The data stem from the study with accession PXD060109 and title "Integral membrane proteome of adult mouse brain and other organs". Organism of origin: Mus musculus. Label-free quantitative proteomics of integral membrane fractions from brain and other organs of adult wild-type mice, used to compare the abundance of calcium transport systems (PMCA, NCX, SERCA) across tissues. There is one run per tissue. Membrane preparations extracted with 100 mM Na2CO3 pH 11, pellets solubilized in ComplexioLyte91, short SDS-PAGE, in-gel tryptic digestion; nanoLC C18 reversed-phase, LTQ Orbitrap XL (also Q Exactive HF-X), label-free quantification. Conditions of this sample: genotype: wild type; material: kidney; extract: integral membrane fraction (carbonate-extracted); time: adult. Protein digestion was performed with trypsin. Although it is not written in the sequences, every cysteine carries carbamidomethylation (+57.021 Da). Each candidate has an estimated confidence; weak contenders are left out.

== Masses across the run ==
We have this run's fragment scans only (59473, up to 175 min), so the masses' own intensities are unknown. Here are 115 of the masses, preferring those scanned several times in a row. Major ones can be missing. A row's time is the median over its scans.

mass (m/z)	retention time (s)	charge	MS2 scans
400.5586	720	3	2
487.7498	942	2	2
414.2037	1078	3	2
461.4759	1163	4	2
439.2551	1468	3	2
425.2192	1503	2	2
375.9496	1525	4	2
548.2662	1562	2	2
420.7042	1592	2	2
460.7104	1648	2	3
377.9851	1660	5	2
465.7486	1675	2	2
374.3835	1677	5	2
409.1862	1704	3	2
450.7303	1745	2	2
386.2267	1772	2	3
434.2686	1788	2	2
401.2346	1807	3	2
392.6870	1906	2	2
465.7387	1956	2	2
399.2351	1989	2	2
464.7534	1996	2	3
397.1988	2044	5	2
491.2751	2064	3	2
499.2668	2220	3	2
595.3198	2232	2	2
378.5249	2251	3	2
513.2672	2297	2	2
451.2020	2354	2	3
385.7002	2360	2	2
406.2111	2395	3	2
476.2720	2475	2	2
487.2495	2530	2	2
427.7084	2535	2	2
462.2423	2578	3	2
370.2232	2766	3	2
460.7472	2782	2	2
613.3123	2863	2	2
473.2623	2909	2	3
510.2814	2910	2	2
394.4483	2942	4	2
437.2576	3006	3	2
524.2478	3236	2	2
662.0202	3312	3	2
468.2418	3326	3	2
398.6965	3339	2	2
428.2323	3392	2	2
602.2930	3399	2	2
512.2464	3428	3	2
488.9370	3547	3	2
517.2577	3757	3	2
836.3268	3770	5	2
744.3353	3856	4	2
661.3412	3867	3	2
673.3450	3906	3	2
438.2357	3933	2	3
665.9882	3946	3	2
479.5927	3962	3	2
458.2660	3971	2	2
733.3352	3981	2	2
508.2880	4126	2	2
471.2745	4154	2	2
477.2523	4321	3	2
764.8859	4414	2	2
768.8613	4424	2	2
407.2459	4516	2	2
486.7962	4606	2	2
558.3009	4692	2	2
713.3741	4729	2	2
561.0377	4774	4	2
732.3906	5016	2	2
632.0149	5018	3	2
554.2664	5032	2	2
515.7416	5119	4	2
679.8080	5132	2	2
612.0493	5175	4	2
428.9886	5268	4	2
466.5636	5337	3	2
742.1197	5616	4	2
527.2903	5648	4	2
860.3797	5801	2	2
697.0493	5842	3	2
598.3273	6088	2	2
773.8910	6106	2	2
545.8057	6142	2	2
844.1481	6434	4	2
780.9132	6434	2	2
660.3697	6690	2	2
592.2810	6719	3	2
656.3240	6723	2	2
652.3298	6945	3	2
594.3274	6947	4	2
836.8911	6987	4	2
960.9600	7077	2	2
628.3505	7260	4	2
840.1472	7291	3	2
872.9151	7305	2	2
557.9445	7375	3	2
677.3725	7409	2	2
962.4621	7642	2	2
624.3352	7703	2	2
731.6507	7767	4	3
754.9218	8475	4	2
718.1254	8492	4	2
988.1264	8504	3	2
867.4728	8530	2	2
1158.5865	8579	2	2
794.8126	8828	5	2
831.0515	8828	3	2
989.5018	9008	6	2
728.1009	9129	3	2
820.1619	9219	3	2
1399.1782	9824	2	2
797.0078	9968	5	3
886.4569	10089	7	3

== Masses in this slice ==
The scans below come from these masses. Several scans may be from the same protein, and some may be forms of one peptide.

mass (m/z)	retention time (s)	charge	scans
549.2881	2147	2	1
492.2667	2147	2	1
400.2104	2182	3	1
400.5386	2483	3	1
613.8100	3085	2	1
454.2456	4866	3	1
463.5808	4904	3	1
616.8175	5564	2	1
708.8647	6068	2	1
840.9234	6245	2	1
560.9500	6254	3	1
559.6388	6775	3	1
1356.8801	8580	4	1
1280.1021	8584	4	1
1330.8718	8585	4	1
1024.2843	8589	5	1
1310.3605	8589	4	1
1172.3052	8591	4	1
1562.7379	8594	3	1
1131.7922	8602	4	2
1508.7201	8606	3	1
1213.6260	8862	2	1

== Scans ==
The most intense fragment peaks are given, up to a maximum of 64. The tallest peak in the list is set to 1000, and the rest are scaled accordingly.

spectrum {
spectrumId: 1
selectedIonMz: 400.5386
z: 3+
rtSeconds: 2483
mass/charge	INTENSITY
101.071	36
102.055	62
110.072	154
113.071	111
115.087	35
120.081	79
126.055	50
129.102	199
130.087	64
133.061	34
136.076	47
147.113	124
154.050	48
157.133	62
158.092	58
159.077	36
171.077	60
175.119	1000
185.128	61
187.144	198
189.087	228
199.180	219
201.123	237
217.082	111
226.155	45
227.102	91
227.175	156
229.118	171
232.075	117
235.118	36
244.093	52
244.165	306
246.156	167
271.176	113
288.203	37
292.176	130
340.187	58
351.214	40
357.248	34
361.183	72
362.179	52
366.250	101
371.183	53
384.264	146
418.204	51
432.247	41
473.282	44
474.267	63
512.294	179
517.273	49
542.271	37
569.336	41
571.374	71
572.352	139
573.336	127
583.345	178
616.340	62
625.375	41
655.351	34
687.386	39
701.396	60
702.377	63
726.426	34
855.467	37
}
Peptide matches:
#1 TN[+0.9840]QETIISHR, probability 98%
Protein: Low-density lipoprotein receptor-related protein 2 (Lrp2, A2ARV4)
Ion assignments: 101.07 Q immonium, 102.06 E immonium, 110.07 H immonium, 158.09 y1-NH3, 175.12 y1, 189.09 a2, 217.08 b2, 512.29 y4, 625.38 y5, 726.43 y6, 855.47 y7

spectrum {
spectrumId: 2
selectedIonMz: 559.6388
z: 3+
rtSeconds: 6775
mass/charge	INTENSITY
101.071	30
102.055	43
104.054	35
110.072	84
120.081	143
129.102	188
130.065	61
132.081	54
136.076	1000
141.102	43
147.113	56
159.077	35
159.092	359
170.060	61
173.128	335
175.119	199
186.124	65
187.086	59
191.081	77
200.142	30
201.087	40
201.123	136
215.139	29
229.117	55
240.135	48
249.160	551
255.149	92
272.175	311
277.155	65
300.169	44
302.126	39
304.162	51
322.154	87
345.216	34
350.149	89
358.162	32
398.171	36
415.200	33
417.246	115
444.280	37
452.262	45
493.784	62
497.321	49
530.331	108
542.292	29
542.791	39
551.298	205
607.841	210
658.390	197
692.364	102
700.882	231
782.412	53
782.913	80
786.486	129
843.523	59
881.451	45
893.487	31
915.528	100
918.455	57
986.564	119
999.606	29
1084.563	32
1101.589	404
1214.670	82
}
Peptide matches:
#1 LYWIDAEKQIIER, probability 99%
Protein: Low-density lipoprotein receptor-related protein 2 (Lrp2, A2ARV4)
Ion assignments: 101.07 Q immonium, 102.06 E immonium, 136.08 Y immonium, 159.09 W immonium, 175.12 y1, 201.09 internal-AE, 201.12 internal-ID-CO, 229.12 internal-ID, 249.16 a2, 272.18 internal-WI-CO, 277.16 b2, 300.17 internal-WI, 304.16 y2, 322.15 internal-YW-CO, 350.15 internal-YW, 415.20 internal-WID, 417.25 y3, 493.78 y8++, 530.33 y4, 542.29 y9-H2O++, 542.79 y9-NH3++, 551.30 y9++, 607.84 y10++, 658.39 y5, 692.36 y11-NH3++, 700.88 y11++, 782.41 y12++, 782.91 y12++ 13C, 786.49 y6, 915.53 y7, 986.56 y8, 1084.56 y9-NH3, 1101.59 y9, 1214.67 y10

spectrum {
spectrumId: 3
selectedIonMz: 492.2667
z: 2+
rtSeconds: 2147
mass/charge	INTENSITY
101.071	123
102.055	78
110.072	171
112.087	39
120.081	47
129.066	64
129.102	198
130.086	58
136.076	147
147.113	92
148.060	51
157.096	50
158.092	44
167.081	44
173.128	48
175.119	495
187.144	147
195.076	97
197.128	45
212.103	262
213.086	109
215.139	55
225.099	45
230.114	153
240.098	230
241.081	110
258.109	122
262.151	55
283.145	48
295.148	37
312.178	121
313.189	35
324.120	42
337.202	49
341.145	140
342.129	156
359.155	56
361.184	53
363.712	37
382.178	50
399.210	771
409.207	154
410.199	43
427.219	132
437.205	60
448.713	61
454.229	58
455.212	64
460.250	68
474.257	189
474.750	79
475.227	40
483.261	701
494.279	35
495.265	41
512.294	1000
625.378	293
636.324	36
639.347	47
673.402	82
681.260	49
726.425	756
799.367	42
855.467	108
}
Relative to scan 1, the neutral mass is about 216.08 Da lighter. The peaks in common include that scan's y1, y4, y5, y6 and y7.
Peptide matches:
#1 QETIISHR, probability 99%
Protein: Low-density lipoprotein receptor-related protein 2 (Lrp2, A2ARV4)
Ion assignments: 101.07 a1, 102.06 E immonium, 110.07 H immonium, 112.09 R-NH3 immonium, 158.09 y1-NH3, 175.12 y1, 187.14 internal-TI-CO, 197.13 internal-TI-H2O, 215.14 internal-TI, 225.10 internal-SH, 230.11 a2, 240.10 b2-H2O, 241.08 b2-NH3, 258.11 b2, 295.15 y2-NH3, 312.18 y2, 313.19 y5++, 341.15 b3-H2O, 342.13 b3-NH3, 359.16 b3, 363.71 y6++, 399.21 y3, 454.23 b4-H2O, 455.21 b4-NH3, 483.26 parent-H2O++, 494.28 y4-H2O, 495.27 y4-NH3, 512.29 y4, 625.38 y5, 726.43 y6, 855.47 y7

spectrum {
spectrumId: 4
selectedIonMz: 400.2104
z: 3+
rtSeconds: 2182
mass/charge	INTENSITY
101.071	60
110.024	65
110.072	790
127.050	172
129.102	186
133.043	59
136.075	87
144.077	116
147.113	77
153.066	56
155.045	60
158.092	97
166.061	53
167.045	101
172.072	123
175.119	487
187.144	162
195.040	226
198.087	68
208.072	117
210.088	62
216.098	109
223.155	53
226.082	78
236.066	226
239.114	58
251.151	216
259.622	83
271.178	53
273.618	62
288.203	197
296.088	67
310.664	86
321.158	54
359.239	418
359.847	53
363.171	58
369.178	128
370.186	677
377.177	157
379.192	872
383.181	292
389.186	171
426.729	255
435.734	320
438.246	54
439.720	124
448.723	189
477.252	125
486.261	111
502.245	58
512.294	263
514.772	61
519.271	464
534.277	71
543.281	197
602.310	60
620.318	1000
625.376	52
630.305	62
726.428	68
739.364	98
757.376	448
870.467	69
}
Compared with scan 1, the neutral mass is about 0.98 Da lighter. The peaks in common include that scan's y1, y4, y5 and y6. Shifted by that mass: scan 1's b2 to 216.10.
Peptide matches:
#1 TNQETIISHR, probability 99%
Protein: Low-density lipoprotein receptor-related protein 2 (Lrp2, A2ARV4)
Ion assignments: 101.07 Q immonium, 110.07 H immonium, 158.09 y1-NH3, 175.12 y1, 198.09 b2-H2O, 216.10 b2, 512.29 y4, 625.38 y5, 726.43 y6
Probable second peptide in the scan: NGGTLHTCALR (3+), giving 172.07 b2, 288.20 y2, 359.24 y3, 519.27 y4, 620.32 y5, 757.38 y6, 870.47 y7

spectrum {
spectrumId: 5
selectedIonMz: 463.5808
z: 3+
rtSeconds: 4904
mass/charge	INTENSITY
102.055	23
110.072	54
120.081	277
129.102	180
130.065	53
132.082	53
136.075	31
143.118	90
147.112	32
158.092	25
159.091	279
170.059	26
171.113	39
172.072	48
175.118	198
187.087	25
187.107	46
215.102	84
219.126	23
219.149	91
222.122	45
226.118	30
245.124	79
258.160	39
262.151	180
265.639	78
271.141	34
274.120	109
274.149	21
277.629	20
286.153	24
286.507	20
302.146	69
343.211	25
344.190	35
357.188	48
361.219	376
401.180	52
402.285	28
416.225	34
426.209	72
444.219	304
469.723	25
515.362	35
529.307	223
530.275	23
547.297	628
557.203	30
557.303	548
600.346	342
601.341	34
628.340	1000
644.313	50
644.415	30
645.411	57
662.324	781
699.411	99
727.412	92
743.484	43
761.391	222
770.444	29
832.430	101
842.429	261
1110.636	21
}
Peptide matches:
#1 RAESLAVDWVSR, probability 99%
Protein: Low-density lipoprotein receptor-related protein 2 (Lrp2, A2ARV4)
Ion assignments: 102.06 E immonium, 143.12 internal-AV-CO, 158.09 y1-NH3, 159.09 W immonium, 171.11 internal-AV, 175.12 y1, 187.11 internal-VS, 215.10 internal-VD, 245.12 y2-NH3, 258.16 internal-WV-CO, 262.15 y2, 265.64 y4-NH3++, 286.15 internal-WV, 343.21 y3-H2O, 344.19 y3-NH3, 357.19 b3, 361.22 y3, 401.18 internal-VDW, 416.23 a4, 426.21 b4-H2O, 444.22 b4, 529.31 a5, 530.28 y4-NH3, 547.30 y4, 557.30 b5, 600.35 a6, 628.34 b6, 644.31 y5-H2O, 662.32 y5, 699.41 a7, 727.41 b7, 761.39 y6, 832.43 y7, 842.43 b8

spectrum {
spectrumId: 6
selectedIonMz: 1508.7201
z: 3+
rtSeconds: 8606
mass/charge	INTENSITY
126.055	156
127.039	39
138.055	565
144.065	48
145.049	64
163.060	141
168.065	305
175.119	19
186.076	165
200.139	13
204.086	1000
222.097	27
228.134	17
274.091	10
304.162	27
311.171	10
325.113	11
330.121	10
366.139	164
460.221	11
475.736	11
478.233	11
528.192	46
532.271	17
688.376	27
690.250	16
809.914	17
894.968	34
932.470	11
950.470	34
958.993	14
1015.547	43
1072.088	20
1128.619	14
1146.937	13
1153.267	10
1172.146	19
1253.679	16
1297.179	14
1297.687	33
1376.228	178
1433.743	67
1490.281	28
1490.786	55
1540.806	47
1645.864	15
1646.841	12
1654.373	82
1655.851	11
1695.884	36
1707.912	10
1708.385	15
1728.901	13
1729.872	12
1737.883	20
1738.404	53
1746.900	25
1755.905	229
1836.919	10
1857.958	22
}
Peptide matches:
#1 N[+1216.4229]LTIDGTSYSLILQGLGNVVALDFDRVEER, probability 90%
Protein: Low-density lipoprotein receptor-related protein 2 (Lrp2, A2ARV4)
Ion assignments: 138.06 HexNAc fragment oxonium, 144.07 HexNAc fragment oxonium, 168.07 HexNAc-2H2O oxonium, 175.12 y1, 186.08 HexNAc-H2O oxonium, 200.14 a2, 204.09 HexNAc oxonium, 228.13 b2, 304.16 y2, 311.17 b3-H2O, 366.14 HexHexNAc oxonium, 475.74 y7++, 528.19 Hex2HexNAc oxonium, 532.27 y4, 688.38 y5, 809.91 y14++, 894.97 y16++, 932.47 y7-H2O, 950.47 y7, 958.99 y17++, 1015.55 y18++, 1072.09 y19++, 1128.62 y20++, 1172.15 y21++, 1253.68 y22++, 1297.18 y23++, 1297.69 y23++ 13C, 1376.23 y25++, 1433.74 y26++, 1490.28 y27++, 1490.79 y27++ 13C, 1540.81 y28++, 1654.37 Y0++, 1728.90 b17-H2O, 1729.87 b17-NH3, 1746.90 b17, 1755.91 Y1++

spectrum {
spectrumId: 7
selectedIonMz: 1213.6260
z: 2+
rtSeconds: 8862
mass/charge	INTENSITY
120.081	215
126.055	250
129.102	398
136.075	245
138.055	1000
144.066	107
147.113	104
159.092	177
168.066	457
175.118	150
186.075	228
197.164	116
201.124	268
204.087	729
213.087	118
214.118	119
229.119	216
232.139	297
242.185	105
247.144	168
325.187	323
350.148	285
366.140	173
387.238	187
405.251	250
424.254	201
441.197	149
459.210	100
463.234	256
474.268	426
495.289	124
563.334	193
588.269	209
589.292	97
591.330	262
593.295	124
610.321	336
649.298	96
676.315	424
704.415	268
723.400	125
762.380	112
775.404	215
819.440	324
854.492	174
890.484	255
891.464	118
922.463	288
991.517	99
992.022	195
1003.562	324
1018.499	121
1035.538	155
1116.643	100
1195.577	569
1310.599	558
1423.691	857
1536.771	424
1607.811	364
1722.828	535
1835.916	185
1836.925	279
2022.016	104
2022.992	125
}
Peptide matches:
#1 KLYWLDAILDCLFVSDLEGR, probability 99%
Protein: Low-density lipoprotein receptor-related protein 2 (Lrp2, A2ARV4)
Ion assignments: 120.08 F immonium, 136.08 Y immonium, 159.09 W immonium, 175.12 y1, 201.12 internal-LD-CO, 229.12 internal-LD, 232.14 y2, 242.19 b2, 247.14 internal-FV, 350.15 internal-YW, 387.24 b3-H2O, 405.25 b3, 463.23 internal-LYW, 474.27 y4, 563.33 a4, 589.29 y5, 591.33 b4, 676.32 y6, 704.42 b5, 775.40 y7, 819.44 b6, 890.48 b7, 922.46 y8, 1003.56 b8, 1035.54 y9, 1116.64 b9, 1195.58 y10, 1310.60 y11, 1423.69 y12, 1536.77 y13, 1607.81 y14, 1722.83 y15, 1835.92 y16, 1836.93 y16 13C, 2022.02 y17

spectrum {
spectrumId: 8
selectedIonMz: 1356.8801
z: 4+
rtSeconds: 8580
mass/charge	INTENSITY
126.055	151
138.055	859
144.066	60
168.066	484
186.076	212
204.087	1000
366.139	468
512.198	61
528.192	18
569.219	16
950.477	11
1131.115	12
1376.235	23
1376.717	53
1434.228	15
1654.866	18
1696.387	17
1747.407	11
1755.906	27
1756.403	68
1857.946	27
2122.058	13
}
Peptide matches: unidentified

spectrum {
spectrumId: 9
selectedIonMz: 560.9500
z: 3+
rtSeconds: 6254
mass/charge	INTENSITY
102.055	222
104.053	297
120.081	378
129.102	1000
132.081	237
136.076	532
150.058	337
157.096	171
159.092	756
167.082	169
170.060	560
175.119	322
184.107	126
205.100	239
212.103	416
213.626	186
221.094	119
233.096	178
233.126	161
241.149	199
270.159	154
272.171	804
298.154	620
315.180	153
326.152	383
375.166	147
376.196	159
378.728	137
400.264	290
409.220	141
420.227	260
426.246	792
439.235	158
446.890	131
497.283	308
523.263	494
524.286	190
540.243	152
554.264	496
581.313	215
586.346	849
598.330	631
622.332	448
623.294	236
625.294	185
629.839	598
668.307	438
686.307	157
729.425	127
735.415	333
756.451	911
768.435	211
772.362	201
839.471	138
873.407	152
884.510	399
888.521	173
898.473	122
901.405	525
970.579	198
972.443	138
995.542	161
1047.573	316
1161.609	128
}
Peptide matches:
#1 QNSNIEPYLVFSNR, probability 99%
Protein: Low-density lipoprotein receptor-related protein 2 (Lrp2, A2ARV4)
Ion assignments: 102.06 E immonium, 120.08 F immonium, 136.08 Y immonium, 175.12 y1, 376.20 y3, 523.26 y4, 540.24 b5-NH3, 622.33 y5, 668.31 b6-H2O, 686.31 b6, 735.42 y6, 898.47 y7, 995.54 y8
Probable second peptide in the scan: AKPVVSFIAGITAPPGR (3+), giving 426.25 y4, 497.28 y5, 598.33 y6, 729.43 b7, 768.44 y8, 839.47 y9

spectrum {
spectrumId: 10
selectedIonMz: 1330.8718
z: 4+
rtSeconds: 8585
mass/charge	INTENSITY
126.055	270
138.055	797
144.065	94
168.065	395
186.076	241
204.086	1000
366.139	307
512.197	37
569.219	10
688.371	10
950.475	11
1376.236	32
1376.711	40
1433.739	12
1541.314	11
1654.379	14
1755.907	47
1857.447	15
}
Peptide matches: unknown

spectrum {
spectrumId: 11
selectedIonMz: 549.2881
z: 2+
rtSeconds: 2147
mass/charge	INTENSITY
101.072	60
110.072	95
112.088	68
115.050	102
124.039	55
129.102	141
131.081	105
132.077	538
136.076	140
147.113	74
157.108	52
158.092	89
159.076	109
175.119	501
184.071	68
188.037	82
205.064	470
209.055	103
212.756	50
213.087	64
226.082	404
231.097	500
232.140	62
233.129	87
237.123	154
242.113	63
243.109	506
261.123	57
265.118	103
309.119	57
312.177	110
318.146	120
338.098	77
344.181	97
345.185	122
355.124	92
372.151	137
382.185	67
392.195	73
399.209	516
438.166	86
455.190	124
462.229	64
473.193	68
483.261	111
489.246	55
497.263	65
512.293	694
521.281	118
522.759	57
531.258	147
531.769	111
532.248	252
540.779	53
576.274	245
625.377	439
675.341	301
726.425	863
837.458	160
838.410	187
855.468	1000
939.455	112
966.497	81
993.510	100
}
Against scan 4, this peptide measures about 101.05 Da lighter. Shared peaks include that scan's y1, y4, y5 and y6.
Peptide matches:
#1 NQETIISHR, probability 99%
Protein: Low-density lipoprotein receptor-related protein 2 (Lrp2, A2ARV4)
Ion assignments: 101.07 Q immonium, 110.07 H immonium, 112.09 R-NH3 immonium, 157.11 y1-H2O, 158.09 y1-NH3, 175.12 y1, 213.09 internal-ET-H2O, 226.08 b2-NH3, 231.10 internal-ET, 243.11 b2, 312.18 y2, 344.18 internal-ETI, 355.12 b3-NH3, 372.15 b3, 382.19 y3-NH3, 399.21 y3, 455.19 b4-H2O, 462.23 b8++, 483.26 y8-H2O++, 512.29 y4, 540.78 parent-NH3++, 625.38 y5, 726.43 y6, 837.46 y7-H2O, 855.47 y7, 966.50 y8-NH3

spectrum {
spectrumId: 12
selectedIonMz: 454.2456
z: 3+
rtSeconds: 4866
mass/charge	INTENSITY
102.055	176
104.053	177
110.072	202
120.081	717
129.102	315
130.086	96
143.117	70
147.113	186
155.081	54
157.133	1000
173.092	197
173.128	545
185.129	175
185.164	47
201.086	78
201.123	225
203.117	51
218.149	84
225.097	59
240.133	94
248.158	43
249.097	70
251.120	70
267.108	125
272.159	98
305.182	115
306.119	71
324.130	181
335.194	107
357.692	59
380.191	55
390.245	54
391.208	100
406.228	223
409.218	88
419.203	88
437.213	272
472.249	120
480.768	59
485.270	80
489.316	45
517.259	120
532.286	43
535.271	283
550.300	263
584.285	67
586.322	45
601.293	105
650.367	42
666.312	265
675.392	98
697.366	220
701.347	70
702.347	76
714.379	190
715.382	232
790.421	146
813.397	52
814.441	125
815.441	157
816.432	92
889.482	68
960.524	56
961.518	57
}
Peptide matches:
#1 AESLAVDWVSRK, probability 90%
Protein: Low-density lipoprotein receptor-related protein 2 (Lrp2, A2ARV4)
Ion assignments: 102.06 E immonium, 129.10 y1-H2O, 130.09 y1-NH3, 147.11 y1, 173.09 a2, 201.09 b2, 390.25 y3, 480.77 y8++, 489.32 y4, 675.39 y5, 790.42 y6, 889.48 y7, 960.52 y8
Probable second peptide in the scan: EHGLIFMETSAK (3+), giving 218.15 y2, 267.11 b2, 305.18 y3, 324.13 b3, 406.23 y4, 437.21 b4, 535.27 y5, 550.30 b5, 666.31 y6, 697.37 b6

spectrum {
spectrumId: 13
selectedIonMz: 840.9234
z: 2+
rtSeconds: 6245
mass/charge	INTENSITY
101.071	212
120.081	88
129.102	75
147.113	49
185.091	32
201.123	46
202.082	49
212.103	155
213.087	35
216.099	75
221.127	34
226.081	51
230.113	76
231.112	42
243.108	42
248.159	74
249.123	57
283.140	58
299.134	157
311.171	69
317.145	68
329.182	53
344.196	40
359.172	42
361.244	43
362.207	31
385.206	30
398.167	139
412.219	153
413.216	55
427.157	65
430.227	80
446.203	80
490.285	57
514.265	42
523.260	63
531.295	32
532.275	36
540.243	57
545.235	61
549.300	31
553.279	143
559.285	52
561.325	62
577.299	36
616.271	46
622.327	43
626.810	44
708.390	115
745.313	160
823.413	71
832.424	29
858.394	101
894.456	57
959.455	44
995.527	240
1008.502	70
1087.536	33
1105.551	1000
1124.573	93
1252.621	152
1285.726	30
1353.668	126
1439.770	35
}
The same neutral mass as scan 9, at another charge and at about the same time. Shared peaks include that scan's y4, y5 and y8.
Peptide matches:
#1 QNSNIEPYLVFSNR, probability 90%
Protein: Low-density lipoprotein receptor-related protein 2 (Lrp2, A2ARV4)
Ion assignments: 101.07 a1, 120.08 F immonium, 226.08 b2-NH3, 243.11 b2, 427.16 b4-NH3, 523.26 y4, 540.24 b5-NH3, 622.33 y5, 995.53 y8, 1124.57 y9

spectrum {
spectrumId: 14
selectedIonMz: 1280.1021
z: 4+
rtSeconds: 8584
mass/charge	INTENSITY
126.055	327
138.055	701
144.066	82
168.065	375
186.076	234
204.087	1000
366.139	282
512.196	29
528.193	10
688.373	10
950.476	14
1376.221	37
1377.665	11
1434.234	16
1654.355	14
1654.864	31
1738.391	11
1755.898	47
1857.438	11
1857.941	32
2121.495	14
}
Peptide matches: unidentified

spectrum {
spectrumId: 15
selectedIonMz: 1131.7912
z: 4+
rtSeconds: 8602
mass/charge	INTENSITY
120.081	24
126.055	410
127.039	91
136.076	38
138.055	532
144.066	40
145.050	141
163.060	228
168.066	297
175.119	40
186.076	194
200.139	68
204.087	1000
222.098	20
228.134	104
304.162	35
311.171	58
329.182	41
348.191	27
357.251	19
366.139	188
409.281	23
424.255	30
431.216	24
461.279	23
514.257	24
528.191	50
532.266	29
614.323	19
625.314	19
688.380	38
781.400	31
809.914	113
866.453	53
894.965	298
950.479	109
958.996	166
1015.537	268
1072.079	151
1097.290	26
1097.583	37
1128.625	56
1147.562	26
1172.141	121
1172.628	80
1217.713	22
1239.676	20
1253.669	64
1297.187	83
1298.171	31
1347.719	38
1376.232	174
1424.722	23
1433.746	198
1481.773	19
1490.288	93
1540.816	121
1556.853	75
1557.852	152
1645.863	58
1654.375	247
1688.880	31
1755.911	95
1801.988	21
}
Peptide matches:
#1 N[+1216.4229]LTIDGTSYSLILQGLGNVVALDFDRVEER, probability 90%
Protein: Low-density lipoprotein receptor-related protein 2 (Lrp2, A2ARV4)
Ion assignments: 120.08 F immonium, 136.08 Y immonium, 138.06 HexNAc fragment oxonium, 144.07 HexNAc fragment oxonium, 168.07 HexNAc-2H2O oxonium, 175.12 y1, 186.08 HexNAc-H2O oxonium, 200.14 a2, 204.09 HexNAc oxonium, 228.13 b2, 304.16 y2, 311.17 b3-H2O, 329.18 b3, 366.14 HexHexNAc oxonium, 424.26 b4-H2O, 514.26 y4-H2O, 528.19 Hex2HexNAc oxonium, 532.27 y4, 614.32 b6, 625.31 y10++, 688.38 y5, 781.40 y13++, 809.91 y14++, 866.45 y15++, 894.97 y16++, 950.48 y7, 959.00 y17++, 1015.54 y18++, 1072.08 y19++, 1128.63 y20++, 1147.56 b11-H2O, 1172.14 y21++, 1253.67 y22++, 1297.19 y23++, 1347.72 y24++, 1376.23 y25++, 1424.72 y26-H2O++, 1433.75 y26++, 1481.77 y27-NH3++, 1490.29 y27++, 1540.82 y28++, 1654.38 Y0++, 1755.91 Y1++

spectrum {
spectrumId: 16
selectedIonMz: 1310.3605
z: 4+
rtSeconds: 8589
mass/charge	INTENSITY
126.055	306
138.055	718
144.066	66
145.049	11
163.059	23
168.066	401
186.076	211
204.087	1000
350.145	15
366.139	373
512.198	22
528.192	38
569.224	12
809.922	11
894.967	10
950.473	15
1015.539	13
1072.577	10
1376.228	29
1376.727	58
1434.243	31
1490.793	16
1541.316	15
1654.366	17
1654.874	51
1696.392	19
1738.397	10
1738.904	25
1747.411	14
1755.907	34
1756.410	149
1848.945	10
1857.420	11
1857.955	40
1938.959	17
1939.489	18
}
Peptide matches: not identified

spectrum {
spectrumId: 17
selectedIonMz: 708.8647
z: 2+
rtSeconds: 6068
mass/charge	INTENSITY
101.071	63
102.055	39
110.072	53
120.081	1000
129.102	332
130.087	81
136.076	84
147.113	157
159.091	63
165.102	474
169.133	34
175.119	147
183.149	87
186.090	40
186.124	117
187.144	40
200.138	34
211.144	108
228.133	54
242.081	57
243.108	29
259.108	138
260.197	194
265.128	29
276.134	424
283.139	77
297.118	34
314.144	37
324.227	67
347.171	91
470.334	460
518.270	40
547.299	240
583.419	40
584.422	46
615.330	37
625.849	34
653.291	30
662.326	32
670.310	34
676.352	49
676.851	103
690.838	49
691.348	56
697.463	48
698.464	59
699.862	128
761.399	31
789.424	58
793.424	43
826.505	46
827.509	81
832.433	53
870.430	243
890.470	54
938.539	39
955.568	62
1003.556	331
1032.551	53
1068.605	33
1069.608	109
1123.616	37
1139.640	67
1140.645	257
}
Peptide matches:
#1 [+27.9949]-RAESLAVDWVSR, probability 35%
Protein: Low-density lipoprotein receptor-related protein 2 (Lrp2, A2ARV4), if the peptide is right
Ion assignments: 102.06 E immonium, 159.09 W immonium, 175.12 y1, 547.30 y4, 662.33 y5, 699.86 parent-H2O++, 761.40 y6, 832.43 y7, 870.43 b8, 1032.55 y9

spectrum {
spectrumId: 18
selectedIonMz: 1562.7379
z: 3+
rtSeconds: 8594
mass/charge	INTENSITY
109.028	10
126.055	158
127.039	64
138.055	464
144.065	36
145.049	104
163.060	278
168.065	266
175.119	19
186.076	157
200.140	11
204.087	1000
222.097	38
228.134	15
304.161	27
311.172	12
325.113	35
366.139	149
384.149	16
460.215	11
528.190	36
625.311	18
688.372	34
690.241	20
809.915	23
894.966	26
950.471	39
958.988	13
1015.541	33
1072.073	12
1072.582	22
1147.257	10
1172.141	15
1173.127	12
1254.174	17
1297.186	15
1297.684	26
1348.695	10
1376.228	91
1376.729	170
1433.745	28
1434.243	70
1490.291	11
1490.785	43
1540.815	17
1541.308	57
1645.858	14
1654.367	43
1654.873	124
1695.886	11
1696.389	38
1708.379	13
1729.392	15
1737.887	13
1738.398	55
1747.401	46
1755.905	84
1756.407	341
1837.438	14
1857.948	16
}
Peptide matches:
#1 N[+1378.4757]LTIDGTSYSLILQGLGNVVALDFDRVEER, probability 90%
Protein: Low-density lipoprotein receptor-related protein 2 (Lrp2, A2ARV4)
Ion assignments: 138.06 HexNAc fragment oxonium, 144.07 HexNAc fragment oxonium, 168.07 HexNAc-2H2O oxonium, 175.12 y1, 186.08 HexNAc-H2O oxonium, 200.14 a2, 204.09 HexNAc oxonium, 228.13 b2, 304.16 y2, 311.17 b3-H2O, 366.14 HexHexNAc oxonium, 528.19 Hex2HexNAc oxonium, 625.31 y10++, 688.37 y5, 809.92 y14++, 894.97 y16++, 950.47 y7, 958.99 y17++, 1015.54 y18++, 1072.07 y19++, 1072.58 y19++ 13C, 1172.14 y21++, 1297.19 y23++, 1297.68 y23++ 13C, 1348.70 y11, 1376.23 y25++, 1376.73 y25++ 13C, 1433.75 y26++, 1434.24 y26++ 13C, 1490.29 y27++, 1540.82 y28++, 1541.31 y28++ 13C, 1654.37 Y0++, 1654.87 Y0++ 13C, 1755.91 Y1++, 1756.41 Y1++ 13C

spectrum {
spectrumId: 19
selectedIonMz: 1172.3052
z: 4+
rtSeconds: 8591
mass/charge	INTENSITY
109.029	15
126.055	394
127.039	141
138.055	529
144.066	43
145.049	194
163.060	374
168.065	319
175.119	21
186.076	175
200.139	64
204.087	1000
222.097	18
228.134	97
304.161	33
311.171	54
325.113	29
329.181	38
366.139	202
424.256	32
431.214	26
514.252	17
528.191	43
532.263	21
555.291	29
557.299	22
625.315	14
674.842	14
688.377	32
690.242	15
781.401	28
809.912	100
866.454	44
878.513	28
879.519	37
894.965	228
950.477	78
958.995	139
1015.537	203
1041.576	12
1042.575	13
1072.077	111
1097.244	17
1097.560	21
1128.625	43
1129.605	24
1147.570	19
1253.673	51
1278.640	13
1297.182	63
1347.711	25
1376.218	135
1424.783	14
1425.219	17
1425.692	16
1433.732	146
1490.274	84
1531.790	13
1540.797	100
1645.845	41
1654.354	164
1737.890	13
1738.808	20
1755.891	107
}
Peptide matches:
#1 N[+1378.4757]LTIDGTSYSLILQGLGNVVALDFDRVEER, probability 90%
Protein: Low-density lipoprotein receptor-related protein 2 (Lrp2, A2ARV4)
Ion assignments: 138.06 HexNAc fragment oxonium, 144.07 HexNAc fragment oxonium, 168.07 HexNAc-2H2O oxonium, 175.12 y1, 186.08 HexNAc-H2O oxonium, 200.14 a2, 204.09 HexNAc oxonium, 228.13 b2, 304.16 y2, 311.17 b3-H2O, 329.18 b3, 366.14 HexHexNAc oxonium, 424.26 b4-H2O, 528.19 Hex2HexNAc oxonium, 625.32 y10++, 674.84 y11++, 688.38 y5, 781.40 y13++, 809.91 y14++, 866.45 y15++, 894.97 y16++, 950.48 y7, 959.00 y17++, 1015.54 y18++, 1072.08 y19++, 1128.63 y20++, 1147.57 b11-H2O, 1253.67 y22++, 1297.18 y23++, 1347.71 y24++, 1376.22 y25++, 1425.22 y26-NH3++, 1433.73 y26++, 1490.27 y27++, 1531.79 y28-H2O++, 1540.80 y28++, 1654.35 Y0++, 1755.89 Y1++

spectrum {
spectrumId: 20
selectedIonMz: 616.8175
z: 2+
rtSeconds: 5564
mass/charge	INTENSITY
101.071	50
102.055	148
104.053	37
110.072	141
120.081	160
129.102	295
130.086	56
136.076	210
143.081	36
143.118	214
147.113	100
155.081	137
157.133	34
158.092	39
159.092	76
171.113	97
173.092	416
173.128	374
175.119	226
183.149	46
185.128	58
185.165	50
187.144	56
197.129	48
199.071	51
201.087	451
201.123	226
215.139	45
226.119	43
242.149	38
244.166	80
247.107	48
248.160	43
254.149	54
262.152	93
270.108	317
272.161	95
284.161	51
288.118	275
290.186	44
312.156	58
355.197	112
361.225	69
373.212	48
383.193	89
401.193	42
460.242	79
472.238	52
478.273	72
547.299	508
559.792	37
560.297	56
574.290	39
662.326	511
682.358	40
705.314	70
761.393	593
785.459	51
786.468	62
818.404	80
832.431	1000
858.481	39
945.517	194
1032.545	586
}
Compared with scan 12, this peptide measures about 128.09 Da lighter. The peaks in common include scan 12's b2. Moved by the same mass: that scan's y3 to 262.15 (y2 here), y5 to 547.30 (y4 here), y6 to 662.33 (y5 here), y7 to 761.39 (y6 here), y8 to 832.43 (y7 here).
Peptide matches:
#1 AESLAVDWVSR, probability 99%
Protein: Low-density lipoprotein receptor-related protein 2 (Lrp2, A2ARV4)
Ion assignments: 102.06 E immonium, 143.12 internal-AV-CO, 157.13 internal-LA-CO, 158.09 y1-NH3, 159.09 W immonium, 171.11 internal-AV, 173.09 a2, 173.13 internal-SL-CO, 175.12 y1, 185.13 internal-LA, 201.09 b2, 201.12 internal-SL, 254.15 internal-SLA-H2O, 262.15 y2, 270.11 b3-H2O, 272.16 internal-SLA, 288.12 b3, 383.19 b4-H2O, 472.24 b5, 547.30 y4, 662.33 y5, 761.39 y6, 832.43 y7, 945.52 y8, 1032.55 y9

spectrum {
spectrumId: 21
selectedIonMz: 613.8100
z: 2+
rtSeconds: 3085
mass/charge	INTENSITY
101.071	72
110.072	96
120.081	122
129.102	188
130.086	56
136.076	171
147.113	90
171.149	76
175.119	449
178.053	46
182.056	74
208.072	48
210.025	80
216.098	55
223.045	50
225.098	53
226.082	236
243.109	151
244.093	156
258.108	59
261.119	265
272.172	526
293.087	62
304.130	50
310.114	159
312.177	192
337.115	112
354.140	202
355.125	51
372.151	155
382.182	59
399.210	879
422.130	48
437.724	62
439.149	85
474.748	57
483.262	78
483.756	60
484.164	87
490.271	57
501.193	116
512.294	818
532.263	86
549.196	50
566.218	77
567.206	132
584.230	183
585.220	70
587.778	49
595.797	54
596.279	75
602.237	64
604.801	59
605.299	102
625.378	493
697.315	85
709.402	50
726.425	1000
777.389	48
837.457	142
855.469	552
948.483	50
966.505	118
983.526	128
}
Relative to scan 4, this peptide measures about 28.00 Da heavier. The peaks in common include scan 4's y1, y4, y5 and y6. Moved by the same mass: that scan's b2 to 244.09.
Peptide matches:
#1 [+27.9949]-TNQETIISHR, probability 90%
Protein: Low-density lipoprotein receptor-related protein 2 (Lrp2, A2ARV4)
Ion assignments: 101.07 Q immonium, 110.07 H immonium, 175.12 y1, 216.10 a2, 225.10 internal-SH, 226.08 b2-H2O, 243.11 internal-NQ, 244.09 b2, 258.11 internal-QE, 312.18 y2, 354.14 b3-H2O, 355.13 b3-NH3, 372.15 b3, 382.18 y3-NH3, 399.21 y3, 483.26 y8-H2O++, 483.76 y8-NH3++, 484.16 b4-NH3, 501.19 b4, 512.29 y4, 584.23 b5-H2O, 585.22 b5-NH3, 602.24 b5, 604.80 parent-H2O++, 605.30 parent-NH3++, 625.38 y5, 697.32 b6-H2O, 709.40 y6-NH3, 726.43 y6, 837.46 y7-H2O, 855.47 y7, 966.51 y8-NH3, 983.53 y8

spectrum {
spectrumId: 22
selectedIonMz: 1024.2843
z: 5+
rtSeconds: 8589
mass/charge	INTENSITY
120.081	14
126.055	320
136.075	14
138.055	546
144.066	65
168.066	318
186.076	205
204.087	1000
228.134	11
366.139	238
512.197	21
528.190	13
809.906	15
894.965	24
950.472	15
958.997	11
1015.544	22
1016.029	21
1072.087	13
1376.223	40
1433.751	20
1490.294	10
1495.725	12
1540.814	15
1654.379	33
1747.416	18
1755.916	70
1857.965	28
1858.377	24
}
Peptide matches:
#1 N[+1809.6661]LTIDGTSYSLILQGLGNVVALDFDRVEER, probability 90%
Protein: Low-density lipoprotein receptor-related protein 2 (Lrp2, A2ARV4)
Ion assignments: 120.08 F immonium, 136.08 Y immonium, 138.06 HexNAc fragment oxonium, 144.07 HexNAc fragment oxonium, 168.07 HexNAc-2H2O oxonium, 186.08 HexNAc-H2O oxonium, 204.09 HexNAc oxonium, 228.13 b2, 366.14 HexHexNAc oxonium, 512.20 HexHexNAcFuc oxonium, 528.19 Hex2HexNAc oxonium, 809.91 y14++, 894.97 y16++, 950.47 y7, 959.00 y17++, 1015.54 y18++, 1072.09 y19++, 1376.22 y25++, 1433.75 y26++, 1490.29 y27++, 1540.81 y28++, 1654.38 Y0++, 1755.92 Y1++

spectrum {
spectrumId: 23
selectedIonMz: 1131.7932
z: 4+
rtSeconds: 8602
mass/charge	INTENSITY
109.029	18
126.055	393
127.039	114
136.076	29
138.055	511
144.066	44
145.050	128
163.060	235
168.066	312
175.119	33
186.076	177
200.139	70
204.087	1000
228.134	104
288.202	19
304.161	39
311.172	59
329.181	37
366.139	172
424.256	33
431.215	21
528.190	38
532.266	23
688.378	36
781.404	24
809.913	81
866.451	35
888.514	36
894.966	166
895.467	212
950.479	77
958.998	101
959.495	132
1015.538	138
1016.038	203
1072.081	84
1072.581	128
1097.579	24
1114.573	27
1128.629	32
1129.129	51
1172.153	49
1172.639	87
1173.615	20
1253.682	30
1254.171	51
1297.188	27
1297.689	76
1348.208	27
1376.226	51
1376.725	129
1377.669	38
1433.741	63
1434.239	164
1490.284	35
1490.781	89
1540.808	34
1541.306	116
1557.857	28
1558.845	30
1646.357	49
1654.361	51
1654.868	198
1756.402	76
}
Peptide matches: unassigned

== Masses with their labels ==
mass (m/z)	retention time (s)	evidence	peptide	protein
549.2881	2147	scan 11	NQETIISHR	Lrp2
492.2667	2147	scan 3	QETIISHR	Lrp2
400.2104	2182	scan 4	TNQETIISHR	Lrp2
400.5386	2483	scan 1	TN[+0.9840]QETIISHR	Lrp2
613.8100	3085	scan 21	[+27.9949]-TNQETIISHR	Lrp2
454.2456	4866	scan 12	AESLAVDWVSRK	Lrp2
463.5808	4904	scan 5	RAESLAVDWVSR	Lrp2
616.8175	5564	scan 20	AESLAVDWVSR	Lrp2
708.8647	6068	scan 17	[+27.9949]-RAESLAVDWVSR (only a guess)	Lrp2, if the peptide is right
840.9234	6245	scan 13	QNSNIEPYLVFSNR	Lrp2
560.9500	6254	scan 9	QNSNIEPYLVFSNR	Lrp2
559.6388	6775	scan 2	LYWIDAEKQIIER	Lrp2
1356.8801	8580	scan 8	unassigned	-
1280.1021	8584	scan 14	unassigned	-
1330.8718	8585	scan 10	unassigned	-
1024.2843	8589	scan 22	N[+1809.6661]LTIDGTSYSLILQGLGNVVALDFDRVEER	Lrp2
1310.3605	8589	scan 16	unassigned	-
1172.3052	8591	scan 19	N[+1378.4757]LTIDGTSYSLILQGLGNVVALDFDRVEER	Lrp2
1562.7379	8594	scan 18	N[+1378.4757]LTIDGTSYSLILQGLGNVVALDFDRVEER	Lrp2
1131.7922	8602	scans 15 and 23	N[+1216.4229]LTIDGTSYSLILQGLGNVVALDFDRVEER	Lrp2
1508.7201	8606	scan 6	N[+1216.4229]LTIDGTSYSLILQGLGNVVALDFDRVEER	Lrp2
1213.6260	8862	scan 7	KLYWLDAILDCLFVSDLEGR	Lrp2

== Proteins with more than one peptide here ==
- Scans 1, 2, 3, 4, 5, 6, 7, 9, 11, 12, 13, 15, 18, 19, 20, 21 and 22: 10 peptides of Low-density lipoprotein receptor-related protein 2 (Lrp2, A2ARV4). These scans cover residues 3195-3208, 3213-3255, 3261-3270 and 3273-3304 of its 4660 residues. Scan 17 may belong here too.